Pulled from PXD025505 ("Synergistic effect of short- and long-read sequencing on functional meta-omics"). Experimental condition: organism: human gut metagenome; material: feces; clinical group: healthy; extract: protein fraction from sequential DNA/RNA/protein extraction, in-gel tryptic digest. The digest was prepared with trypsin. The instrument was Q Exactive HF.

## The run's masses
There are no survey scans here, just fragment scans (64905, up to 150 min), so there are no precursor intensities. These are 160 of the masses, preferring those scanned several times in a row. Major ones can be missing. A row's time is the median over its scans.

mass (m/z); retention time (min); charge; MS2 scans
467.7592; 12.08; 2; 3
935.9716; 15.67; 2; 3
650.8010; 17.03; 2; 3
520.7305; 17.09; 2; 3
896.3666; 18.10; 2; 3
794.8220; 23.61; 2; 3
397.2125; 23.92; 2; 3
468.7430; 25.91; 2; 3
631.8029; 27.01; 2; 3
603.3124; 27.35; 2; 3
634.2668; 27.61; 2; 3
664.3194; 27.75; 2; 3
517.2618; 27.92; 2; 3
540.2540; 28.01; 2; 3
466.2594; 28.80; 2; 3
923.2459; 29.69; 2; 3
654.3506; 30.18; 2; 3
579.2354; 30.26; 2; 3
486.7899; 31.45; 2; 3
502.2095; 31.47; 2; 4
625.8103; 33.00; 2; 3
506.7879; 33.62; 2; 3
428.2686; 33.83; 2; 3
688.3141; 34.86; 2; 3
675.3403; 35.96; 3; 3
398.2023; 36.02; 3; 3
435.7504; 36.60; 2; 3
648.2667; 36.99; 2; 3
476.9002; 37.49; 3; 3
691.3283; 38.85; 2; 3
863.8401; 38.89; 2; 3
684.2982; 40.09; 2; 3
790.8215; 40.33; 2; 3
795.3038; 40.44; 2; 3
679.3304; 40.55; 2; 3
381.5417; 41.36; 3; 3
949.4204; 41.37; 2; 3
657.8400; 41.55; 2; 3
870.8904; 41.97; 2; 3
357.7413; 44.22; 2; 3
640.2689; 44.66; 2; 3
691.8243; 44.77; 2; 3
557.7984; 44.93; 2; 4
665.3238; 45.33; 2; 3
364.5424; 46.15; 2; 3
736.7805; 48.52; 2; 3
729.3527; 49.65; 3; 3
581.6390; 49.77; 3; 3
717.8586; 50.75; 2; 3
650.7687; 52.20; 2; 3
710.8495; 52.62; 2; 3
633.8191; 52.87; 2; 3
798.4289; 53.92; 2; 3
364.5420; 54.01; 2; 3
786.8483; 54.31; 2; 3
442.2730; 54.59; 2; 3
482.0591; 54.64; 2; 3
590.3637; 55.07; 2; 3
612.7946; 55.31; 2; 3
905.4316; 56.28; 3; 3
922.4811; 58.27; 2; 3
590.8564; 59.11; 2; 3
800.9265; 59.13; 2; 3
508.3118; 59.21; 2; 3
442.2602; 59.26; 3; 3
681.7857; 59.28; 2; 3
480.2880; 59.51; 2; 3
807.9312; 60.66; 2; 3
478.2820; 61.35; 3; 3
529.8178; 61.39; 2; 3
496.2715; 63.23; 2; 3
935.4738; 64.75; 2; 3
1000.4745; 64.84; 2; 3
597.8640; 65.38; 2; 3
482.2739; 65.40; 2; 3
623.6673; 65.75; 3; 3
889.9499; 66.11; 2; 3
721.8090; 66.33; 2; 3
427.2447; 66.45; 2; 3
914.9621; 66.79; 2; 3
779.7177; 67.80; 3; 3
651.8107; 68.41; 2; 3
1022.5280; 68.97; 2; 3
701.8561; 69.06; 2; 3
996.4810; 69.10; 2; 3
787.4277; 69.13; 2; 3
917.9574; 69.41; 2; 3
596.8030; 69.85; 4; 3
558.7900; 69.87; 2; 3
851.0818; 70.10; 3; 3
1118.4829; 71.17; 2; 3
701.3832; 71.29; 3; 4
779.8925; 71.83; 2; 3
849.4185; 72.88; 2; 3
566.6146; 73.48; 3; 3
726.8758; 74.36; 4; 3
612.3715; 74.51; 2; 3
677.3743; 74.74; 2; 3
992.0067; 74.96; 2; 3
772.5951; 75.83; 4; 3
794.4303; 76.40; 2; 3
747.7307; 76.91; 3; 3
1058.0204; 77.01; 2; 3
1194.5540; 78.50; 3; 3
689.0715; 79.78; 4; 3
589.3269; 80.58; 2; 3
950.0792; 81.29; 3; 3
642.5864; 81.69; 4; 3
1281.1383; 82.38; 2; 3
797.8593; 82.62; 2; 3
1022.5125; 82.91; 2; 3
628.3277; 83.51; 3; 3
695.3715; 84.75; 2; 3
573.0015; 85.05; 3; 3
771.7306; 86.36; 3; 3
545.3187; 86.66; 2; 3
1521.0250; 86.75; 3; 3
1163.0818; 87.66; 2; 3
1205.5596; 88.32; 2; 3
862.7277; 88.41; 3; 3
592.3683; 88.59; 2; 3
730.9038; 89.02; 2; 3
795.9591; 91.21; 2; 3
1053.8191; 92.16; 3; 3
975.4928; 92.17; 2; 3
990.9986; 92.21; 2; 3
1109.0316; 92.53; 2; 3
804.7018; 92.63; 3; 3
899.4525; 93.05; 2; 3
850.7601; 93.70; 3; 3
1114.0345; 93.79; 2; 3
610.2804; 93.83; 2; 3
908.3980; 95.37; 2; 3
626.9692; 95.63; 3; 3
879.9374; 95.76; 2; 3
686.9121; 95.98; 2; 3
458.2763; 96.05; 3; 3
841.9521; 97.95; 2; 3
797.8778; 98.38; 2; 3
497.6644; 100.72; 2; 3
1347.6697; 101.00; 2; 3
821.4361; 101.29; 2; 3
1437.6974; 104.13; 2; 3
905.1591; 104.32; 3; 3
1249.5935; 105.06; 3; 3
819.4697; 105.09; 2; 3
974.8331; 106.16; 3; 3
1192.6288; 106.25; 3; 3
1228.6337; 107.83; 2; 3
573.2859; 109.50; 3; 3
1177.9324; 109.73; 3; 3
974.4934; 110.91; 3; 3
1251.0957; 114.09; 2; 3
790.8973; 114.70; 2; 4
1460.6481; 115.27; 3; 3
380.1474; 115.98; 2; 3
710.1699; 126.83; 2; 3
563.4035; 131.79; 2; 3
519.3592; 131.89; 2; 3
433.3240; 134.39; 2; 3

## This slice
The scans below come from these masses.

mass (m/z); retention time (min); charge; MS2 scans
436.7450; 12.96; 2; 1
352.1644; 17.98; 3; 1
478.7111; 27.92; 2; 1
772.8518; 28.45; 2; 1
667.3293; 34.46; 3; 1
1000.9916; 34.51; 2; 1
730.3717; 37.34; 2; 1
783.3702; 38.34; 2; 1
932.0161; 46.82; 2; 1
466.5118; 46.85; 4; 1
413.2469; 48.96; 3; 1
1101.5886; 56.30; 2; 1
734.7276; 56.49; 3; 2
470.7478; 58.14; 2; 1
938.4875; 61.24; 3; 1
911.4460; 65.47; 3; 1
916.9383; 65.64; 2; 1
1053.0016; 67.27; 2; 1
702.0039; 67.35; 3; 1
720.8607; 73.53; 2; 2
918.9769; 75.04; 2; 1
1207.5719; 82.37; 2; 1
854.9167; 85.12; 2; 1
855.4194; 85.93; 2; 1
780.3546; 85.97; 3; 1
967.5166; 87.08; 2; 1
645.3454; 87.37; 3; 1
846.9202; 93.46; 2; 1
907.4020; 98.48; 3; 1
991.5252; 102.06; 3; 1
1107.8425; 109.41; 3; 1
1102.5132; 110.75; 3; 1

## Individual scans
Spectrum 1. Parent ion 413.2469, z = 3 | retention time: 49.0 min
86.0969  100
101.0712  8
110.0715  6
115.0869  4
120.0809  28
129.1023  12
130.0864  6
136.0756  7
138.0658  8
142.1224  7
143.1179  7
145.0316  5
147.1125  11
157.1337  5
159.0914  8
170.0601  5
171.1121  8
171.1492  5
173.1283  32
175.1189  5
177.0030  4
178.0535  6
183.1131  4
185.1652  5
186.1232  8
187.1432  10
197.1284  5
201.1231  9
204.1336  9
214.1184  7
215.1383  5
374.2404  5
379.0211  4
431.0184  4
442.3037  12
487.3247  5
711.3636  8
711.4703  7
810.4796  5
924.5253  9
Assignments:
mz,ion
86.10,imm. L/I
110.07,imm. H
129.10,y1-H2O
130.09,y1-NH3
143.12,LG-CO internal
147.11,y1
171.11,LG internal
173.13,TV-CO internal
183.11,TV-H2O internal
186.12,y2-H2O
187.14,a2
197.13,b2-H2O
201.12,TV internal
204.13,y2
214.12,VN internal
215.14,b2
374.24,y4
487.32,y5
810.48,y8
924.53,y9
Match: LTVNVSHLGLGK
Probability: 0.99

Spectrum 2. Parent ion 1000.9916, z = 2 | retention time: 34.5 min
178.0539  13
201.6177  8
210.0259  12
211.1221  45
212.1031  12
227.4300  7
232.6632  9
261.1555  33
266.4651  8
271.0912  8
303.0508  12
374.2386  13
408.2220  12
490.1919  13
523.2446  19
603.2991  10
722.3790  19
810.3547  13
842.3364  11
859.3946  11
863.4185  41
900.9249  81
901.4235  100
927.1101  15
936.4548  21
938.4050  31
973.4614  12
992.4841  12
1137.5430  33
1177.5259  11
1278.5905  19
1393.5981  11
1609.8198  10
Assignments:
mz,ion
212.10,PGG internal
261.16,y2
374.24,y3
408.22,PGGPV internal
490.19,PYND internal
523.24,PGGPVD internal
603.30,y5
722.38,b8
863.42,y7
900.92,y17++
901.42,y17++ 13C
936.45,y18++
973.46,y8-H2O
992.48,b11-NH3
1137.54,b12
1177.53,y10
1278.59,y11
1393.60,y12
Match: KAPGGPVDTGEQPYNDINK isolated at M+1
Probability: 0.99

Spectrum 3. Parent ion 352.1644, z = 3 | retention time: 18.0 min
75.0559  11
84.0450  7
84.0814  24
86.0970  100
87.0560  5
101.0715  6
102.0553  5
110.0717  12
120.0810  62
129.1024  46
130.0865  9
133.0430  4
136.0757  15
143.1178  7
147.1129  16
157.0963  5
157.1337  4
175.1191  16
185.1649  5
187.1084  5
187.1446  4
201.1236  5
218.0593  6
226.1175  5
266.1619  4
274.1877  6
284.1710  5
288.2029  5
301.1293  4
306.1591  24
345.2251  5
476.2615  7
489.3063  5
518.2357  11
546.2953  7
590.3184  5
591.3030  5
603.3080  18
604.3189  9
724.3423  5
Assignments:
mz,ion
84.08,imm. K-NH3
86.10,imm. L/I
87.06,imm. N
110.07,imm. H
129.10,y1-H2O
130.09,y1-NH3
133.04,imm. C(cam)
136.08,imm. Y
143.12,a2
147.11,y1
266.16,y2-H2O
284.17,y2
724.34,y5
Match: LGC(cam)NYYHK
Probability: 0.75

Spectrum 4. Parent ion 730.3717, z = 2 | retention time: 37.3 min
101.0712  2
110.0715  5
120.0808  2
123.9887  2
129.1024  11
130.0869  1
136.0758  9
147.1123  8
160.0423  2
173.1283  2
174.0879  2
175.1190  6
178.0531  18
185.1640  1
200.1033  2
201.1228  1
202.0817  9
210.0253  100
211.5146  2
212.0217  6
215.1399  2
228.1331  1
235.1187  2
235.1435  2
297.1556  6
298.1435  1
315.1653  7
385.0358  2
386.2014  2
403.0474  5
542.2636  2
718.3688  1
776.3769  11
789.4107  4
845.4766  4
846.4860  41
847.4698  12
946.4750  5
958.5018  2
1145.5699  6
Assignments:
mz,ion
101.07,imm. Q
110.07,imm. H
129.10,y1-H2O
130.09,y1-NH3
136.08,imm. Y
147.11,y1
174.09,a2
202.08,b2
297.16,b3-H2O
298.14,b3-NH3
315.17,b3
386.20,b4
542.26,y4
776.38,y6
946.48,y8
1145.57,y10
Match: NSIAQVAPHYTMK
Probability: 0.99

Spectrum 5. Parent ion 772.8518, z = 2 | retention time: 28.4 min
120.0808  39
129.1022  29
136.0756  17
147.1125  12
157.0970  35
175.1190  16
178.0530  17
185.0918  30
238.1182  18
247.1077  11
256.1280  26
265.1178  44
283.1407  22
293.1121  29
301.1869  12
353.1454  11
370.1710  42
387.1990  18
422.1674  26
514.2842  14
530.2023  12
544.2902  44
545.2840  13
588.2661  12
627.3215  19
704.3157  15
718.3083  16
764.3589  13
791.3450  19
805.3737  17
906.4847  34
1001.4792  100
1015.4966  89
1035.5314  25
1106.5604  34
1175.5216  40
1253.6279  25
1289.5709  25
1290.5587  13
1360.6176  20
Assignments:
mz,ion
157.10,a2
175.12,y1
185.09,b2
238.12,b3-H2O
256.13,b3
283.14,PAN internal
353.15,b4-NH3
370.17,b4
544.29,y5
588.27,y10++
704.32,y6
791.35,y7
1001.48,y9
1175.52,y10
1289.57,y11
1360.62,y12
Match: SPANC(pam)PLSC(cam)PANSR
Probability: 0.90

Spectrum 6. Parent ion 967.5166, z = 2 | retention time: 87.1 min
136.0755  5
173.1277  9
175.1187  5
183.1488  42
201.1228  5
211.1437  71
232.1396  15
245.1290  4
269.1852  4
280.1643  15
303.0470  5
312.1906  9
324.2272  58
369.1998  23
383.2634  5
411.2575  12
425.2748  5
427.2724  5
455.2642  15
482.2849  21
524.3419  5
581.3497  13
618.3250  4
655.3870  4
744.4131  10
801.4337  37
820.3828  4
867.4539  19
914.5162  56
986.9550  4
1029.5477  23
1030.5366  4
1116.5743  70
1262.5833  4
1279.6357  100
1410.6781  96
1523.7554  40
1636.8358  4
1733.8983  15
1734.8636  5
Assignments:
mz,ion
136.08,imm. Y
173.13,a2
175.12,y1
183.15,PL-CO internal
201.12,b2
211.14,PL internal
232.14,y2
245.13,LM internal
280.16,b3-H2O
312.19,TPL internal
324.23,PLL internal
369.20,y3
383.26,a4
411.26,b4
425.27,TPLL internal
455.26,PLLM internal
482.28,y4
524.34,b5
581.35,y5
655.39,b6
744.41,y6
801.43,y7
867.45,y15++
914.52,y8
1029.55,y9
1116.57,y10
1279.64,y11
1410.68,y12
1523.76,y13
1636.84,y14
1733.90,y15
Match: VTPLLMYSDLGYVIHGR
Probability: 0.99

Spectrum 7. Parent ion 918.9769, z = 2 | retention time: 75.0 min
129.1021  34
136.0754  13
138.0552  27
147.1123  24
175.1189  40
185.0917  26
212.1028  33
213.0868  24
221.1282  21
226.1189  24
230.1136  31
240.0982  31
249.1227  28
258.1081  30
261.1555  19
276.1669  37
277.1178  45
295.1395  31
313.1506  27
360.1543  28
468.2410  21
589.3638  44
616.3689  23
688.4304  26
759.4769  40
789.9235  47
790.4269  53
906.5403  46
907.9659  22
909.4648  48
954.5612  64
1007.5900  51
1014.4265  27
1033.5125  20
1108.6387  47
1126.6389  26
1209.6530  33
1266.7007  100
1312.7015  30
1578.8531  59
Assignments:
mz,ion
129.10,y1-H2O
147.11,y1
249.12,a2
261.16,y2
277.12,b2
360.15,b3-H2O
468.24,PQIE internal
616.37,y5
954.56,y8
1007.59,y9-H2O
1108.64,y10-H2O
1126.64,y10
1312.70,y12
Match: FETFGETAPQIEIINK
Probability: 0.90
Another precursor seems to contribute: QEPSQGTTTFAVTSILR [z=2] - y1 175.12, b2 258.11, y5 589.36, y6 688.43, y8 906.54, y12 1266.70, y15 1578.85

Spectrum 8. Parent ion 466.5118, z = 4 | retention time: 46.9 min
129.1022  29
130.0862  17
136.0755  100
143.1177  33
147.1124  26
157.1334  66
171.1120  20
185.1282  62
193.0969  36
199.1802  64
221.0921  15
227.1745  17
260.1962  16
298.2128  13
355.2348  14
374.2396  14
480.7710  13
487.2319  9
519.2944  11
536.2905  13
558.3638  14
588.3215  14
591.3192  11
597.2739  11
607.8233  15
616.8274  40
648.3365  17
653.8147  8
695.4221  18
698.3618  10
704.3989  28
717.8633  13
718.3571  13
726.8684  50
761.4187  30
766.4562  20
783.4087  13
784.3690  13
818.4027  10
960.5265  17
Assignments:
mz,ion
129.10,y1-H2O
130.09,y1-NH3
136.08,imm. Y
143.12,IG-CO internal
147.11,y1
157.13,a2
171.11,IG internal
185.13,b2
193.10,GY-CO internal
199.18,II-CO internal
221.09,GY internal
227.17,II internal
260.20,y2
298.21,b3
355.23,AIIG internal
374.24,y3
480.77,y9++
536.29,y10-NH3++
558.36,y5
588.32,y11++
607.82,y12-H2O++
616.83,y12++
695.42,y6
698.36,y13++
717.86,y14-H2O++
718.36,y14-NH3++
726.87,y14++
766.46,y7
783.41,y15++
960.53,b10
Match: IAIIGYGSQGHAHALNLK
Probability: 0.99

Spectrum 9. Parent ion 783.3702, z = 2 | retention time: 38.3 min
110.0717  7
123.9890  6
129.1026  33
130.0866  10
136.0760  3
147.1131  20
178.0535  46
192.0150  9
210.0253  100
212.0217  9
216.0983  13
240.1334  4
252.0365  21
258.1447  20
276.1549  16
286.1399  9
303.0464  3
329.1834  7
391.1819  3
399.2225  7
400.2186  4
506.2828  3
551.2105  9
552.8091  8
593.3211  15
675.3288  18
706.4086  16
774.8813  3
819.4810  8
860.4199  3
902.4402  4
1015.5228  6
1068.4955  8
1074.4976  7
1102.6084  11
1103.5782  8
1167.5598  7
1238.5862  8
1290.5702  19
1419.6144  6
Assignments:
mz,ion
129.10,y1-H2O
130.09,y1-NH3
147.11,y1
258.14,y2-H2O
276.15,y2
391.18,y3
551.21,y4
675.33,y11++
860.42,y7
902.44,b8
1015.52,b9
1290.57,b11
1419.61,b12
Match: TDGFERPVLC(cam)DEK
Probability: 0.99

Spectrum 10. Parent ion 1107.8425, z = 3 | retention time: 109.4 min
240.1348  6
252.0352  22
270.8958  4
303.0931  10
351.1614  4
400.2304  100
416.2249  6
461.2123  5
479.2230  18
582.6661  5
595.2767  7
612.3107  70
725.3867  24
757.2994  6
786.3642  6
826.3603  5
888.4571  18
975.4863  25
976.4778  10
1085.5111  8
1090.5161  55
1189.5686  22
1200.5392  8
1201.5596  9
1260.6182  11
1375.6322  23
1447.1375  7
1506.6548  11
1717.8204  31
Assignments:
mz,ion
400.23,y3
595.28,y5-NH3
612.31,y5
725.39,y6
826.36,b8
888.46,y7
975.49,y8
1090.52,y9
1189.57,y10
1260.62,y11
1375.63,y12
Match: ALEDPNGEWGDKIM(ox)ELMDAVDSYIPDPQR isolated at M+1
Probability: 0.45
Alternative assignments: ALEDPNGEWGDKIMELM(ox)DAVDSYIPDPQR isolated at M+1 (0.40); ALEDPN(deam)GEWGDKIM(ox)ELMDAVDSYIPDPQR (0.05)

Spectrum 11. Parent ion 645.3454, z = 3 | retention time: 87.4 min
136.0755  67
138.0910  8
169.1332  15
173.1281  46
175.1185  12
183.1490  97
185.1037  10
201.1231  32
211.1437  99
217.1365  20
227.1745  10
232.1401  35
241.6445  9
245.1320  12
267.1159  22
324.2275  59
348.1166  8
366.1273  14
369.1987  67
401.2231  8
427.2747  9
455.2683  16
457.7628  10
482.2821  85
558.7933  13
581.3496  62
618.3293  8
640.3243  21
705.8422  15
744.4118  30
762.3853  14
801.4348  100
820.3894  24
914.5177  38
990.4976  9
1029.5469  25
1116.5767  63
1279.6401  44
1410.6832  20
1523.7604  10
The same neutral mass as scan 6, in a different charge state and at about the same time. Shared peaks include that scan's y6, y7, y8, y9, y10, y11, y12 and y13.
Assignments:
mz,ion
136.08,imm. Y
173.13,a2
175.12,y1
183.15,PL-CO internal
185.10,y3++
201.12,b2
211.14,PL internal
217.14,LM-CO internal
227.17,LL internal
232.14,y2
241.64,y4++
245.13,LM internal
324.23,PLL internal
348.12,YSD-H2O internal
366.13,YSD internal
369.20,y3
401.22,y7++
455.27,PLLM internal
457.76,y8++
482.28,y4
558.79,y10++
581.35,y5
618.33,PLLMY internal
640.32,y11++
705.84,y12++
744.41,y6
762.39,y13++
801.43,y7
914.52,y8
1029.55,y9
1116.58,y10
1279.64,y11
1410.68,y12
1523.76,y13
Match: VTPLLMYSDLGYVIHGR
Probability: 0.99

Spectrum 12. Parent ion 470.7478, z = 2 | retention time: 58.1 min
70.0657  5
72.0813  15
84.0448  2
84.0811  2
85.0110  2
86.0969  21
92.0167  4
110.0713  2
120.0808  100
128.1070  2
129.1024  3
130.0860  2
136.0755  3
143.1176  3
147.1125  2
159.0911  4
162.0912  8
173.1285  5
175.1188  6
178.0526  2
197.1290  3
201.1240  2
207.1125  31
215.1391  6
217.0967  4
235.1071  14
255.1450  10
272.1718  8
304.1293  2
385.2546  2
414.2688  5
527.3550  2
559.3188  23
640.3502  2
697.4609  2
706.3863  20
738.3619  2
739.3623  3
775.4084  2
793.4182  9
Assignments:
mz,ion
70.07,imm. P
86.10,imm. L/I
120.08,imm. F
173.13,SL-CO internal
175.12,y1
201.12,SL internal
207.11,a2
217.10,b2-H2O
235.11,b2
255.15,y2-NH3
272.17,y2
385.25,y3
559.32,y5
706.39,y6
775.41,y7-H2O
793.42,y7
Match: FSFSSLPR
Probability: 0.99

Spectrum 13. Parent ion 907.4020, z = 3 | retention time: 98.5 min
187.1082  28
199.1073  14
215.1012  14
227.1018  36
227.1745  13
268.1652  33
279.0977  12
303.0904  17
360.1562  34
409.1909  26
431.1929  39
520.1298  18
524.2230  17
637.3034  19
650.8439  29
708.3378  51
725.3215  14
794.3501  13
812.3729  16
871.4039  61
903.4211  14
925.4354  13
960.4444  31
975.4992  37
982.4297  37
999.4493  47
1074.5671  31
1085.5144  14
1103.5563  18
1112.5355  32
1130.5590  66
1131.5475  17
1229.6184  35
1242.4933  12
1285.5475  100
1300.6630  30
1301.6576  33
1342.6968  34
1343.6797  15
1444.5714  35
Assignments:
mz,ion
360.16,LDM internal
409.19,y3
431.19,ALDM internal
520.13,C(cam)EDD internal
524.22,y4
637.30,y5
708.34,y6
725.32,b8
794.35,b9-H2O
812.37,b9
871.40,y7
925.44,b10
982.43,y8-NH3
999.45,y8
1112.54,y9
1444.57,b14
Match: AMGGHIGTSLC(cam)EDDYLQYALDMMK isolated at M+1
Probability: 0.90

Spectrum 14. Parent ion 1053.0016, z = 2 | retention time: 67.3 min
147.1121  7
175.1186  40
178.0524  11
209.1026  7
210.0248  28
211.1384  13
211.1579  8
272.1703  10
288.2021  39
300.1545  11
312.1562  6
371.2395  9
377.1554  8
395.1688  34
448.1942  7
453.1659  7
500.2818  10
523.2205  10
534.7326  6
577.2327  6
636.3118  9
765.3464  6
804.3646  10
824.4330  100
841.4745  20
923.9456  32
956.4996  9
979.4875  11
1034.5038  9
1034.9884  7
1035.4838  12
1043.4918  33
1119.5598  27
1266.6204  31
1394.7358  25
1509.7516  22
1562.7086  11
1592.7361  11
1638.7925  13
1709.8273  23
Assignments:
mz,ion
175.12,y1
209.10,HA internal
272.17,y2
371.24,y3
377.16,b3-H2O
395.17,b3
448.19,b4-H2O
500.28,y4
577.23,b5-H2O
841.47,y7
923.95,y15++
956.50,y8
1043.49,parent-H2O++
1119.56,y9
1266.62,y10
1394.74,y11
1509.75,y12
1638.79,y13
1709.83,y14
Match: EQHAEDKFYDVLEEVPR isolated at M+1
Probability: 0.99

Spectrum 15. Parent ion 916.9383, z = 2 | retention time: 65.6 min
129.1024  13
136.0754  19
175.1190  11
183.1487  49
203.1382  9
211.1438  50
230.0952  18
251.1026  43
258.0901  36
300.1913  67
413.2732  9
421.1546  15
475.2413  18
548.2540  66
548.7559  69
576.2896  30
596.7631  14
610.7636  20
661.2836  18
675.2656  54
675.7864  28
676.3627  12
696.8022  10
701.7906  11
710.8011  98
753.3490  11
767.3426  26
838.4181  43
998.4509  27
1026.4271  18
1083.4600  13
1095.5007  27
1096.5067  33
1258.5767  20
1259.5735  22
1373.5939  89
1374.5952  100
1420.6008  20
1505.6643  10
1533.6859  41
Assignments:
mz,ion
203.14,y2
300.19,y3
413.27,y4
610.76,b11++
701.79,b13-H2O++
710.80,b13++
767.34,b14++
1026.43,b9
1083.46,b10
1420.60,b13
1533.69,b14
Match: KGDTFSC(cam)MVGHEALPLA
Probability: 0.90

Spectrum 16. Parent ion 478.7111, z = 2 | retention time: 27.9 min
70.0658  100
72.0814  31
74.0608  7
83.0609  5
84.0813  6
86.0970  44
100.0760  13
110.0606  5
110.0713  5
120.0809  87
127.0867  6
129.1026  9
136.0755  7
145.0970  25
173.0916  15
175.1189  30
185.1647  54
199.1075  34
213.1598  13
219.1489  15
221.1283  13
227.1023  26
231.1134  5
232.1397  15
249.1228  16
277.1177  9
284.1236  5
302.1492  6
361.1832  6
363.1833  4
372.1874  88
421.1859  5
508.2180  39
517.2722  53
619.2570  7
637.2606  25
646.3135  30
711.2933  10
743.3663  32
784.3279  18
Assignments:
mz,ion
74.06,imm. T
120.08,imm. F
145.10,a2
173.09,b2
175.12,y1
302.15,b3-H2O
421.19,y3
508.22,y4
637.26,y5
784.33,y6
Match: ATFESMDR
Probability: 0.99
Another precursor seems to contribute: LVPEGVEGR [z=2] - b2 213.16, y2 232.14, y3 361.18, y5 517.27, y6 646.31, y7 743.37

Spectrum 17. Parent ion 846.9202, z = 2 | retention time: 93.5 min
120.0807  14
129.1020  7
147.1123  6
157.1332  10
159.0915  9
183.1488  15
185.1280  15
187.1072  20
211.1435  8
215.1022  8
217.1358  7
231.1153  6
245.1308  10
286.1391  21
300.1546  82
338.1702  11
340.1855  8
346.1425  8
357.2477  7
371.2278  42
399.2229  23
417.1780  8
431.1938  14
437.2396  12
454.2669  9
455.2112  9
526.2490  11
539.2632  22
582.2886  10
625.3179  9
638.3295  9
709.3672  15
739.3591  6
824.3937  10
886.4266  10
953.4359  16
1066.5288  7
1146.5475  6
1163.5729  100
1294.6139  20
Assignments:
mz,ion
120.08,imm. F
129.10,y1-H2O
147.11,y1
157.13,a2
183.15,PI-CO internal
185.13,b2
187.11,DV-CO internal
211.14,PI internal
215.10,DV internal
231.12,VM internal
286.14,ADV internal
300.15,b3
340.19,PIE internal
346.14,DVM internal
371.23,a4
399.22,b4
417.18,ADVM internal
455.21,PIED internal
526.25,PIEDA internal
539.26,y4
582.29,y10++
625.32,PIEDAV internal
638.33,y5
709.37,y6
824.39,y7
953.44,y8
1066.53,y9
1146.55,y10-NH3
1163.57,y10
1294.61,y11
Match: LADVMPIEDAVNFMK
Probability: 0.99

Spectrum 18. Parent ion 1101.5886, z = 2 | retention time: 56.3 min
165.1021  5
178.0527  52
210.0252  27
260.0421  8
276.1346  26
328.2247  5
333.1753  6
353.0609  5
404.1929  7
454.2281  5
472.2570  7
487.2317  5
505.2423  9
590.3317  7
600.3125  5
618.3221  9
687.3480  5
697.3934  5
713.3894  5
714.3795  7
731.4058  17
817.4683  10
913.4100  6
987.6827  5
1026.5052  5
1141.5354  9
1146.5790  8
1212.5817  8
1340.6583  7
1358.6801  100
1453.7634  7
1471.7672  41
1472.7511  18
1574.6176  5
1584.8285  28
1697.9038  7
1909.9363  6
Assignments:
mz,ion
276.13,b2
328.22,TLI internal
333.18,y3
404.19,b3
487.23,b4-H2O
505.24,b4
590.33,a5
600.31,b5-H2O
618.32,b5
713.39,b6-H2O
714.38,b6-NH3
731.41,b6
817.47,y7
1146.58,y10
1340.66,y12-H2O
1358.68,y12
1453.76,y13-H2O
1471.77,y13
1584.83,y14
1697.90,y15
Match: FQQTLILPDDVDKDKIDAK
Probability: 0.99

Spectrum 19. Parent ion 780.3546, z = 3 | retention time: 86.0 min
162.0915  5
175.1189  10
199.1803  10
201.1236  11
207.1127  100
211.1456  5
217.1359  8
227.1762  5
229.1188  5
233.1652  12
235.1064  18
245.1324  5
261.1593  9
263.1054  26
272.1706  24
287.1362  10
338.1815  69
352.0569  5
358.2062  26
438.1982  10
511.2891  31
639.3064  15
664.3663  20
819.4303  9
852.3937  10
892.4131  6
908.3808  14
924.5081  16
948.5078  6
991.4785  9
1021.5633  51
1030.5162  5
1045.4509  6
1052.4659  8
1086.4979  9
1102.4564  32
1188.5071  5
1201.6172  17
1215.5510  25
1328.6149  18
Assignments:
mz,ion
175.12,y1
199.18,IL-CO internal
201.12,DI-CO internal
207.11,a2
227.18,IL internal
229.12,DI internal
235.11,b2
338.18,y2
852.39,y13++
908.38,y6
1045.45,y7
1052.47,y17++
1102.46,y8
1215.55,y9
1328.61,y10
Match: SFGDNNFDILLGHEYYDYR isolated at M+1
Probability: 0.98

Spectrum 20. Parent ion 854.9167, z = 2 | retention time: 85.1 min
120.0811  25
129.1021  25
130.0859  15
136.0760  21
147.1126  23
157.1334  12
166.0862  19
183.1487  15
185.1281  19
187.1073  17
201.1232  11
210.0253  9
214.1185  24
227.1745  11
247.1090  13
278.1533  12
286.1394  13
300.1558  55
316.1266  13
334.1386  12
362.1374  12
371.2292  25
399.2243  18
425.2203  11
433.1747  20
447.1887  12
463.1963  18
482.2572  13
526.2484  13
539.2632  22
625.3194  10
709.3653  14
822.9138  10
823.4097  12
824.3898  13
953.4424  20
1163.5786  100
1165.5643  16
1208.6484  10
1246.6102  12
Compared with scan 17, the neutral mass is about 15.99 Da heavier. Shared peaks include that scan's b3, b4, y1, y4, y6, y7, y8 and y10.
Assignments:
mz,ion
120.08,imm. F
129.10,y1-H2O
130.09,y1-NH3
147.11,y1
157.13,a2
185.13,b2
214.12,VN internal
247.11,VM(ox) internal
278.15,y2
286.14,ADV internal
300.16,b3
362.14,DVM(ox) internal
371.23,a4
399.22,b4
425.22,y3
433.17,ADVM(ox) internal
482.26,b5-CH4SO
526.25,PIEDA internal
539.26,y4
625.32,PIEDAV internal
709.37,y6
822.91,parent-CH4SO++
823.41,parent-CH4SO++ 13C
824.39,y7
953.44,y8
1163.58,y10
1246.61,y11-CH4SO
Match: LADVM(ox)PIEDAVNFMK
Probability: 0.98

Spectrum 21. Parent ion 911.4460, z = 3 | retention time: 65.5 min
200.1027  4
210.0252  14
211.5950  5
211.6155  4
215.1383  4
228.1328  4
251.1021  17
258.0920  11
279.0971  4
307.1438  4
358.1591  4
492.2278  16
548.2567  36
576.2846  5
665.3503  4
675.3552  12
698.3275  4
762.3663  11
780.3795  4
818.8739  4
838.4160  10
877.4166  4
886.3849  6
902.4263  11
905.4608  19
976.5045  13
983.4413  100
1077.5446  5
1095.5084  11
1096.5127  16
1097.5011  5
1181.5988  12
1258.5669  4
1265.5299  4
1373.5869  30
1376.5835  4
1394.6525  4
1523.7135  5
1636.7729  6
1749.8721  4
Assignments:
mz,ion
251.10,SY internal
307.14,y5++
358.16,DEL internal
492.23,y9++
665.35,b6
762.37,b14++
780.38,b7
886.38,y8
976.50,b9
983.44,y9
1077.54,b10
1096.51,y10
1258.57,y23-H2O++
1394.65,b13
1523.71,b14
1636.77,b15
1749.87,b16
Match: VVSEIHDPVTTTDELIPSGETSSYR
Probability: 0.90

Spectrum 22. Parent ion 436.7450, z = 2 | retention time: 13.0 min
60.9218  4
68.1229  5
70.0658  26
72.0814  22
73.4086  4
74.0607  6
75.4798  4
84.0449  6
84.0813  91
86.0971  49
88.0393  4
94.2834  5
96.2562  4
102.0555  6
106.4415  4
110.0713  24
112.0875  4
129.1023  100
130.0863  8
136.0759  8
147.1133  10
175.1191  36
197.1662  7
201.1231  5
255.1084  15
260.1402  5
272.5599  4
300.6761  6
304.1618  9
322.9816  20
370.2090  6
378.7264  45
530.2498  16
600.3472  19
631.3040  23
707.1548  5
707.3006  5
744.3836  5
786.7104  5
Assignments:
mz,ion
70.07,imm. P
74.06,imm. T
84.04,imm. E-H2O
84.08,imm. K-NH3
86.10,imm. L/I
102.06,imm. E
112.09,imm. R-NH3
175.12,y1
304.16,y2
530.25,y4
631.30,y5
744.38,y6
Match: KLTPEER
Probability: 0.98

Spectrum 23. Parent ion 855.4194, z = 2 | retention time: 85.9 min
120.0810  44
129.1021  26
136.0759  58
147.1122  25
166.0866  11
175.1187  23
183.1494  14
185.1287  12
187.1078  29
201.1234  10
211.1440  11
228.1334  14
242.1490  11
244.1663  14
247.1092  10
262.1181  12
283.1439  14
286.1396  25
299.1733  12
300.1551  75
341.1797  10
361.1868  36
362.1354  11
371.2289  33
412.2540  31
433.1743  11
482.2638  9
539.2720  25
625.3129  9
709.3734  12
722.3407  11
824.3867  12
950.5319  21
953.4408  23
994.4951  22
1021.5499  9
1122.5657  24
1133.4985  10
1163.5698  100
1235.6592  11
Assignments:
mz,ion
120.08,imm. F
129.10,y1-H2O
147.11,y1
185.13,b2
286.14,ADV internal
300.16,b3
361.19,VNF internal
362.14,DVM(ox) internal
433.17,ADVM(ox) internal
482.26,b5-CH4SO
539.27,y4
625.31,b6-H2O
709.37,y6
824.39,y7
953.44,y8
1163.57,y10
Match: LADVM(ox)PIEDAVNFMK isolated at M+1
Probability: 0.99

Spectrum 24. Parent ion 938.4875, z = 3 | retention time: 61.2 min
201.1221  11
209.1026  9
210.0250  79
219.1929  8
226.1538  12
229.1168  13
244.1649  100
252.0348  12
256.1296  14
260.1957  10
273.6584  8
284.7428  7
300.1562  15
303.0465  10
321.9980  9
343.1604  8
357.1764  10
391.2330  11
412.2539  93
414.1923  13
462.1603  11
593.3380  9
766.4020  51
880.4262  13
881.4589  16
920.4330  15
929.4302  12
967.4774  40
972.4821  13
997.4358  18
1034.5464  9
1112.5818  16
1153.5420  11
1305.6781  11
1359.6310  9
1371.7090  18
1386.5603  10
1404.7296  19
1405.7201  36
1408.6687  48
Assignments:
mz,ion
201.12,ID-CO internal
226.15,y2-H2O
229.12,ID internal
244.16,y2
256.13,PAS internal
300.16,b3
343.16,DAGV internal
357.18,IDAG internal
412.25,y4
766.40,y8
967.48,y10
1153.54,y11
1305.68,b13
1404.73,b14
1408.67,y14
Match: AIDAGVDAIHKVDVPASWSNPAADPAPK isolated at M+1
Probability: 0.90

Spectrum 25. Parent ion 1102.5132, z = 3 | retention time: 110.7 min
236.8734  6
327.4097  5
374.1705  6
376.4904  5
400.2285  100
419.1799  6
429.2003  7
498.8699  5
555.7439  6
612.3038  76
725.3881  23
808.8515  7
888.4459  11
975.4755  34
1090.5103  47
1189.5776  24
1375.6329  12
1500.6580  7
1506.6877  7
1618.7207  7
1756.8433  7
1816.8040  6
Assignments:
mz,ion
374.17,IME internal
400.23,y3
429.20,b4
612.30,y5
725.39,y6
888.45,y7
975.48,y8
1090.51,y9
1189.58,y10
1375.63,y12
1506.69,y13
Match: ALEDPNGEWGDKIMELMDAVDSYIPDPQR isolated at M+1
Probability: 0.75
Alternative assignments: ALEDPN(deam)GEWGDKIMELMDAVDSYIPDPQR (0.15)
Either deamidation, or the instrument picked a heavier isotope.

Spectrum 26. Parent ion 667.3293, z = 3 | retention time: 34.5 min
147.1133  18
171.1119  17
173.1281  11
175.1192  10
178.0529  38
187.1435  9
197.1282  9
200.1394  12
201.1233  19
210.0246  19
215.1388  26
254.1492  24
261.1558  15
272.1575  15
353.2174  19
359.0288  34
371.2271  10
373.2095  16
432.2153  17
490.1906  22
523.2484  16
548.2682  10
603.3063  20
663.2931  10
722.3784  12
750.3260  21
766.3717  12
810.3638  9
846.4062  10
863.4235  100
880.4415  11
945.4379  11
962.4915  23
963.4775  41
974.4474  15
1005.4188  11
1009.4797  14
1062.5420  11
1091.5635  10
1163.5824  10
Assignments:
mz,ion
147.11,y1
200.14,b2
254.15,GPV internal
261.16,y2
432.22,y7++
490.19,PYND internal
523.25,PGGPVD internal
603.31,y5
722.38,b8
766.37,y6
846.41,y7-NH3
863.42,y7
880.44,b10
974.45,y8-NH3
1009.48,b11
Match: KAPGGPVDTGEQPYNDINK
Probability: 0.99

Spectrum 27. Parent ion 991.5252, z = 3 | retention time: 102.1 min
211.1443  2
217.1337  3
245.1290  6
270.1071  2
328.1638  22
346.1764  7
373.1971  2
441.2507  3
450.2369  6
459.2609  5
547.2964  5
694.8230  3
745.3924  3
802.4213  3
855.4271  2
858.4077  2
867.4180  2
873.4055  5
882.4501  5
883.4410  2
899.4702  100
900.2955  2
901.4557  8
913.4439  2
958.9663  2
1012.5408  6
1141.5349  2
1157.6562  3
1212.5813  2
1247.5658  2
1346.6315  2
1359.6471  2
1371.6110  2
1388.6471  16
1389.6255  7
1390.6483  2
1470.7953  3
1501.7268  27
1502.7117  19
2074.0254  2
Assignments:
mz,ion
211.14,IP internal
217.13,PF-CO internal
245.13,PF internal
328.16,PFT-H2O internal
346.18,PFT internal
373.20,y6++
450.24,y8++
459.26,IPFT internal
547.30,y4
694.82,b13++
745.39,y6
802.42,y7
882.45,y8-NH3
899.47,y8
1012.54,y9
1371.61,b13-NH3
1388.65,b13
1470.80,y13
1501.73,b14
Match: AAFAGNLDEIRDDIPFTLIPGPTPQFR isolated at M+1
Probability: 0.90

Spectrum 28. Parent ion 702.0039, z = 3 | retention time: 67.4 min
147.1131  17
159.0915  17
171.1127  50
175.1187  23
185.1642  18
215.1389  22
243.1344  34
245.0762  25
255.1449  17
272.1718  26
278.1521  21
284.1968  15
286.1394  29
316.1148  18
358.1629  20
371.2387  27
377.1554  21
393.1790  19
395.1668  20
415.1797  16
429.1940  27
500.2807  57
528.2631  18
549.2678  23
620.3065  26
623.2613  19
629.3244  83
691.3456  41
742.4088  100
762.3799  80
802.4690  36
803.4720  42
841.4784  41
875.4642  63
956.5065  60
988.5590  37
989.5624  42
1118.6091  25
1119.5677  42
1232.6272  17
Assignments:
mz,ion
175.12,y1
215.14,LE-CO internal
243.13,LE internal
245.08,ED internal
255.14,y2-NH3
272.17,y2
316.11,AED internal
358.16,EEV internal
371.24,y3
377.16,b3-H2O
395.17,b3
500.28,y4
623.26,b10-H2O++
629.32,y5
742.41,y6
841.48,y7
956.51,y8
1119.57,y9
Match: EQHAEDKFYDVLEEVPR
Probability: 0.99
Another precursor seems to contribute: VADELIAAAGVDMK [z=2] - y1 147.11, b2 171.11, y2 278.15, b3 286.14, y3 393.18, b4 415.18, b5 528.26, y5 549.27, y6 620.31, y7 691.35, y8 762.38, y9 875.46

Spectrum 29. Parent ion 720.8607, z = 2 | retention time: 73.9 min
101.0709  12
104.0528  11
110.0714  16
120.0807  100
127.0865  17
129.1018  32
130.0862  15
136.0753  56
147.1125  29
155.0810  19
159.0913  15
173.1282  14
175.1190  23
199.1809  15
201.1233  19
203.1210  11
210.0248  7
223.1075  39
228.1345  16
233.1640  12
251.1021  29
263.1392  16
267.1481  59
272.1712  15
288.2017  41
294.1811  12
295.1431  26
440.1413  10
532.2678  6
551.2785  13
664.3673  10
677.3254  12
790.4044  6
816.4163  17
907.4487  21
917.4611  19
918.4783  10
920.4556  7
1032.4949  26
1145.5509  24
Assignments:
mz,ion
120.08,imm. F
175.12,y1
267.15,a2
288.20,y2
295.14,b2
532.27,y4
677.33,b6-H2O
816.42,y7
917.46,y8
1032.49,y9
Match: FFIDTANVDEIR isolated at M+1
Probability: 0.99

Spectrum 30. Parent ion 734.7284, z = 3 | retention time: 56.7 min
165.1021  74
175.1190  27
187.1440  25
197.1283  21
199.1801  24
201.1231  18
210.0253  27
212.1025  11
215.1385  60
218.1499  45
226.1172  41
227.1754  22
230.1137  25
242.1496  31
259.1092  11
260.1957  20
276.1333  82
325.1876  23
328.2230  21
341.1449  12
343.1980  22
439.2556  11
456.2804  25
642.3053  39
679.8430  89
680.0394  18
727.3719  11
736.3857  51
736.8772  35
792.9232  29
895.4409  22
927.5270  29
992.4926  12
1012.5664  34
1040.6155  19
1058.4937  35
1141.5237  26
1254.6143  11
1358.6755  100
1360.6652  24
Assignments:
mz,ion
201.12,y2-NH3
218.15,y2
259.11,b2-NH3
276.13,b2
325.19,QTL-H2O internal
328.22,TLI internal
343.20,QTL internal
439.26,ILPD internal
456.28,QTLI internal
679.84,y12++
727.37,y13-H2O++
736.39,y13++
792.92,y14++
1358.68,y12
Match: FQQTLILPDDVDKDKIDAK
Probability: 0.90

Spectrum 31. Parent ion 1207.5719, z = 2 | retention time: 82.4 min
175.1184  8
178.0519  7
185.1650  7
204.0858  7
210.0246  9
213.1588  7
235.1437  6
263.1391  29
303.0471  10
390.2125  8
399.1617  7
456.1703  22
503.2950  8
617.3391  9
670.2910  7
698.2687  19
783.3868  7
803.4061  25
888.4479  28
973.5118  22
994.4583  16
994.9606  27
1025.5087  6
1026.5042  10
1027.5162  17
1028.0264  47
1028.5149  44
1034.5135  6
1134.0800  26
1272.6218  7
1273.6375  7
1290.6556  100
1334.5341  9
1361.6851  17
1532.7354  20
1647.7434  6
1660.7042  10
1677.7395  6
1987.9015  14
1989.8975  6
Assignments:
mz,ion
175.12,y1
235.14,a2
263.14,b2
390.21,y3
456.17,PGDAD internal
503.30,y4
617.34,y5
803.41,y6
973.51,y8
994.46,y19++
994.96,y19++ 13C
1272.62,y11-H2O
1273.64,y11-NH3
1290.66,y11
1361.69,y12
1532.74,y14
1987.90,y19
Match: VYYPGDADGNAPGYGIWNLNTR isolated at M+1
Probability: 0.99

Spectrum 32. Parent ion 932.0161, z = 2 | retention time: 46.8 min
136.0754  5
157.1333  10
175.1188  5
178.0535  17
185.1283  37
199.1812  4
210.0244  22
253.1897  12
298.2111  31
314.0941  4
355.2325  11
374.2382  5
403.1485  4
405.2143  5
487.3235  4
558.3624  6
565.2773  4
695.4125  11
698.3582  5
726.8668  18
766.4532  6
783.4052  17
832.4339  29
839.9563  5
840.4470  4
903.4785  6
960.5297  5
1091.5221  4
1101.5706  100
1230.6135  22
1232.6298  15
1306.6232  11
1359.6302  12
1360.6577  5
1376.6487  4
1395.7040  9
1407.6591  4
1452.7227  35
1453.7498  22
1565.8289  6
Same neutral mass as scan 8, at another charge and at about the same time. The peaks in common include that scan's b10, y3, y5, y6, y7, y13++, y14++ and y15++.
Assignments:
mz,ion
136.08,imm. Y
157.13,a2
185.13,b2
298.21,b3
355.23,AIIG internal
374.24,y3
487.32,y4
558.36,y5
695.41,y6
698.36,y13++
726.87,y14++
766.45,y7
783.41,y15++
839.96,y16++
903.48,b9
960.53,b10
1232.63,y12
1395.70,y13
1452.72,y14
1565.83,y15
Match: IAIIGYGSQGHAHALNLK
Probability: 0.99

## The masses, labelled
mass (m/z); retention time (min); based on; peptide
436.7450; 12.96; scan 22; KLTPEER
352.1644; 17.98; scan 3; LGC(cam)NYYHK (uncertain)
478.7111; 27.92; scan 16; ATFESMDR
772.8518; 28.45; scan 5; SPANC(pam)PLSC(cam)PANSR
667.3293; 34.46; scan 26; KAPGGPVDTGEQPYNDINK
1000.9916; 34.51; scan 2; KAPGGPVDTGEQPYNDINK isolated at M+1
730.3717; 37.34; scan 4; NSIAQVAPHYTMK
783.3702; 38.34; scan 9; TDGFERPVLC(cam)DEK
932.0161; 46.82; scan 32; IAIIGYGSQGHAHALNLK
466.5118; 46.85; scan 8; IAIIGYGSQGHAHALNLK
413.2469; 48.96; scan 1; LTVNVSHLGLGK
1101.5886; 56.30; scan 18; FQQTLILPDDVDKDKIDAK
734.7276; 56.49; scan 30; FQQTLILPDDVDKDKIDAK
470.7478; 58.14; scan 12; FSFSSLPR
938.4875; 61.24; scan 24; AIDAGVDAIHKVDVPASWSNPAADPAPK isolated at M+1
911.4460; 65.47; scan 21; VVSEIHDPVTTTDELIPSGETSSYR
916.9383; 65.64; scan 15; KGDTFSC(cam)MVGHEALPLA
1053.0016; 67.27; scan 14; EQHAEDKFYDVLEEVPR isolated at M+1
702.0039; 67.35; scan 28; EQHAEDKFYDVLEEVPR
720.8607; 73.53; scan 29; FFIDTANVDEIR isolated at M+1
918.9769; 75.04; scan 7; FETFGETAPQIEIINK
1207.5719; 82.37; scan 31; VYYPGDADGNAPGYGIWNLNTR isolated at M+1
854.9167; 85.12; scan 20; LADVM(ox)PIEDAVNFMK
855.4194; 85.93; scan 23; LADVM(ox)PIEDAVNFMK isolated at M+1
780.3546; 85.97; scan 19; SFGDNNFDILLGHEYYDYR isolated at M+1
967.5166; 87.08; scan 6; VTPLLMYSDLGYVIHGR
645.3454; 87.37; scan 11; VTPLLMYSDLGYVIHGR
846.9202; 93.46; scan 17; LADVMPIEDAVNFMK
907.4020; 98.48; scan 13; AMGGHIGTSLC(cam)EDDYLQYALDMMK isolated at M+1
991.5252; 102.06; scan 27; AAFAGNLDEIRDDIPFTLIPGPTPQFR isolated at M+1
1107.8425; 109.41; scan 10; ALEDPNGEWGDKIM(ox)ELMDAVDSYIPDPQR isolated at M+1 (modification uncertain)
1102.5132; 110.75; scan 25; ALEDPNGEWGDKIMELMDAVDSYIPDPQR isolated at M+1 (uncertain)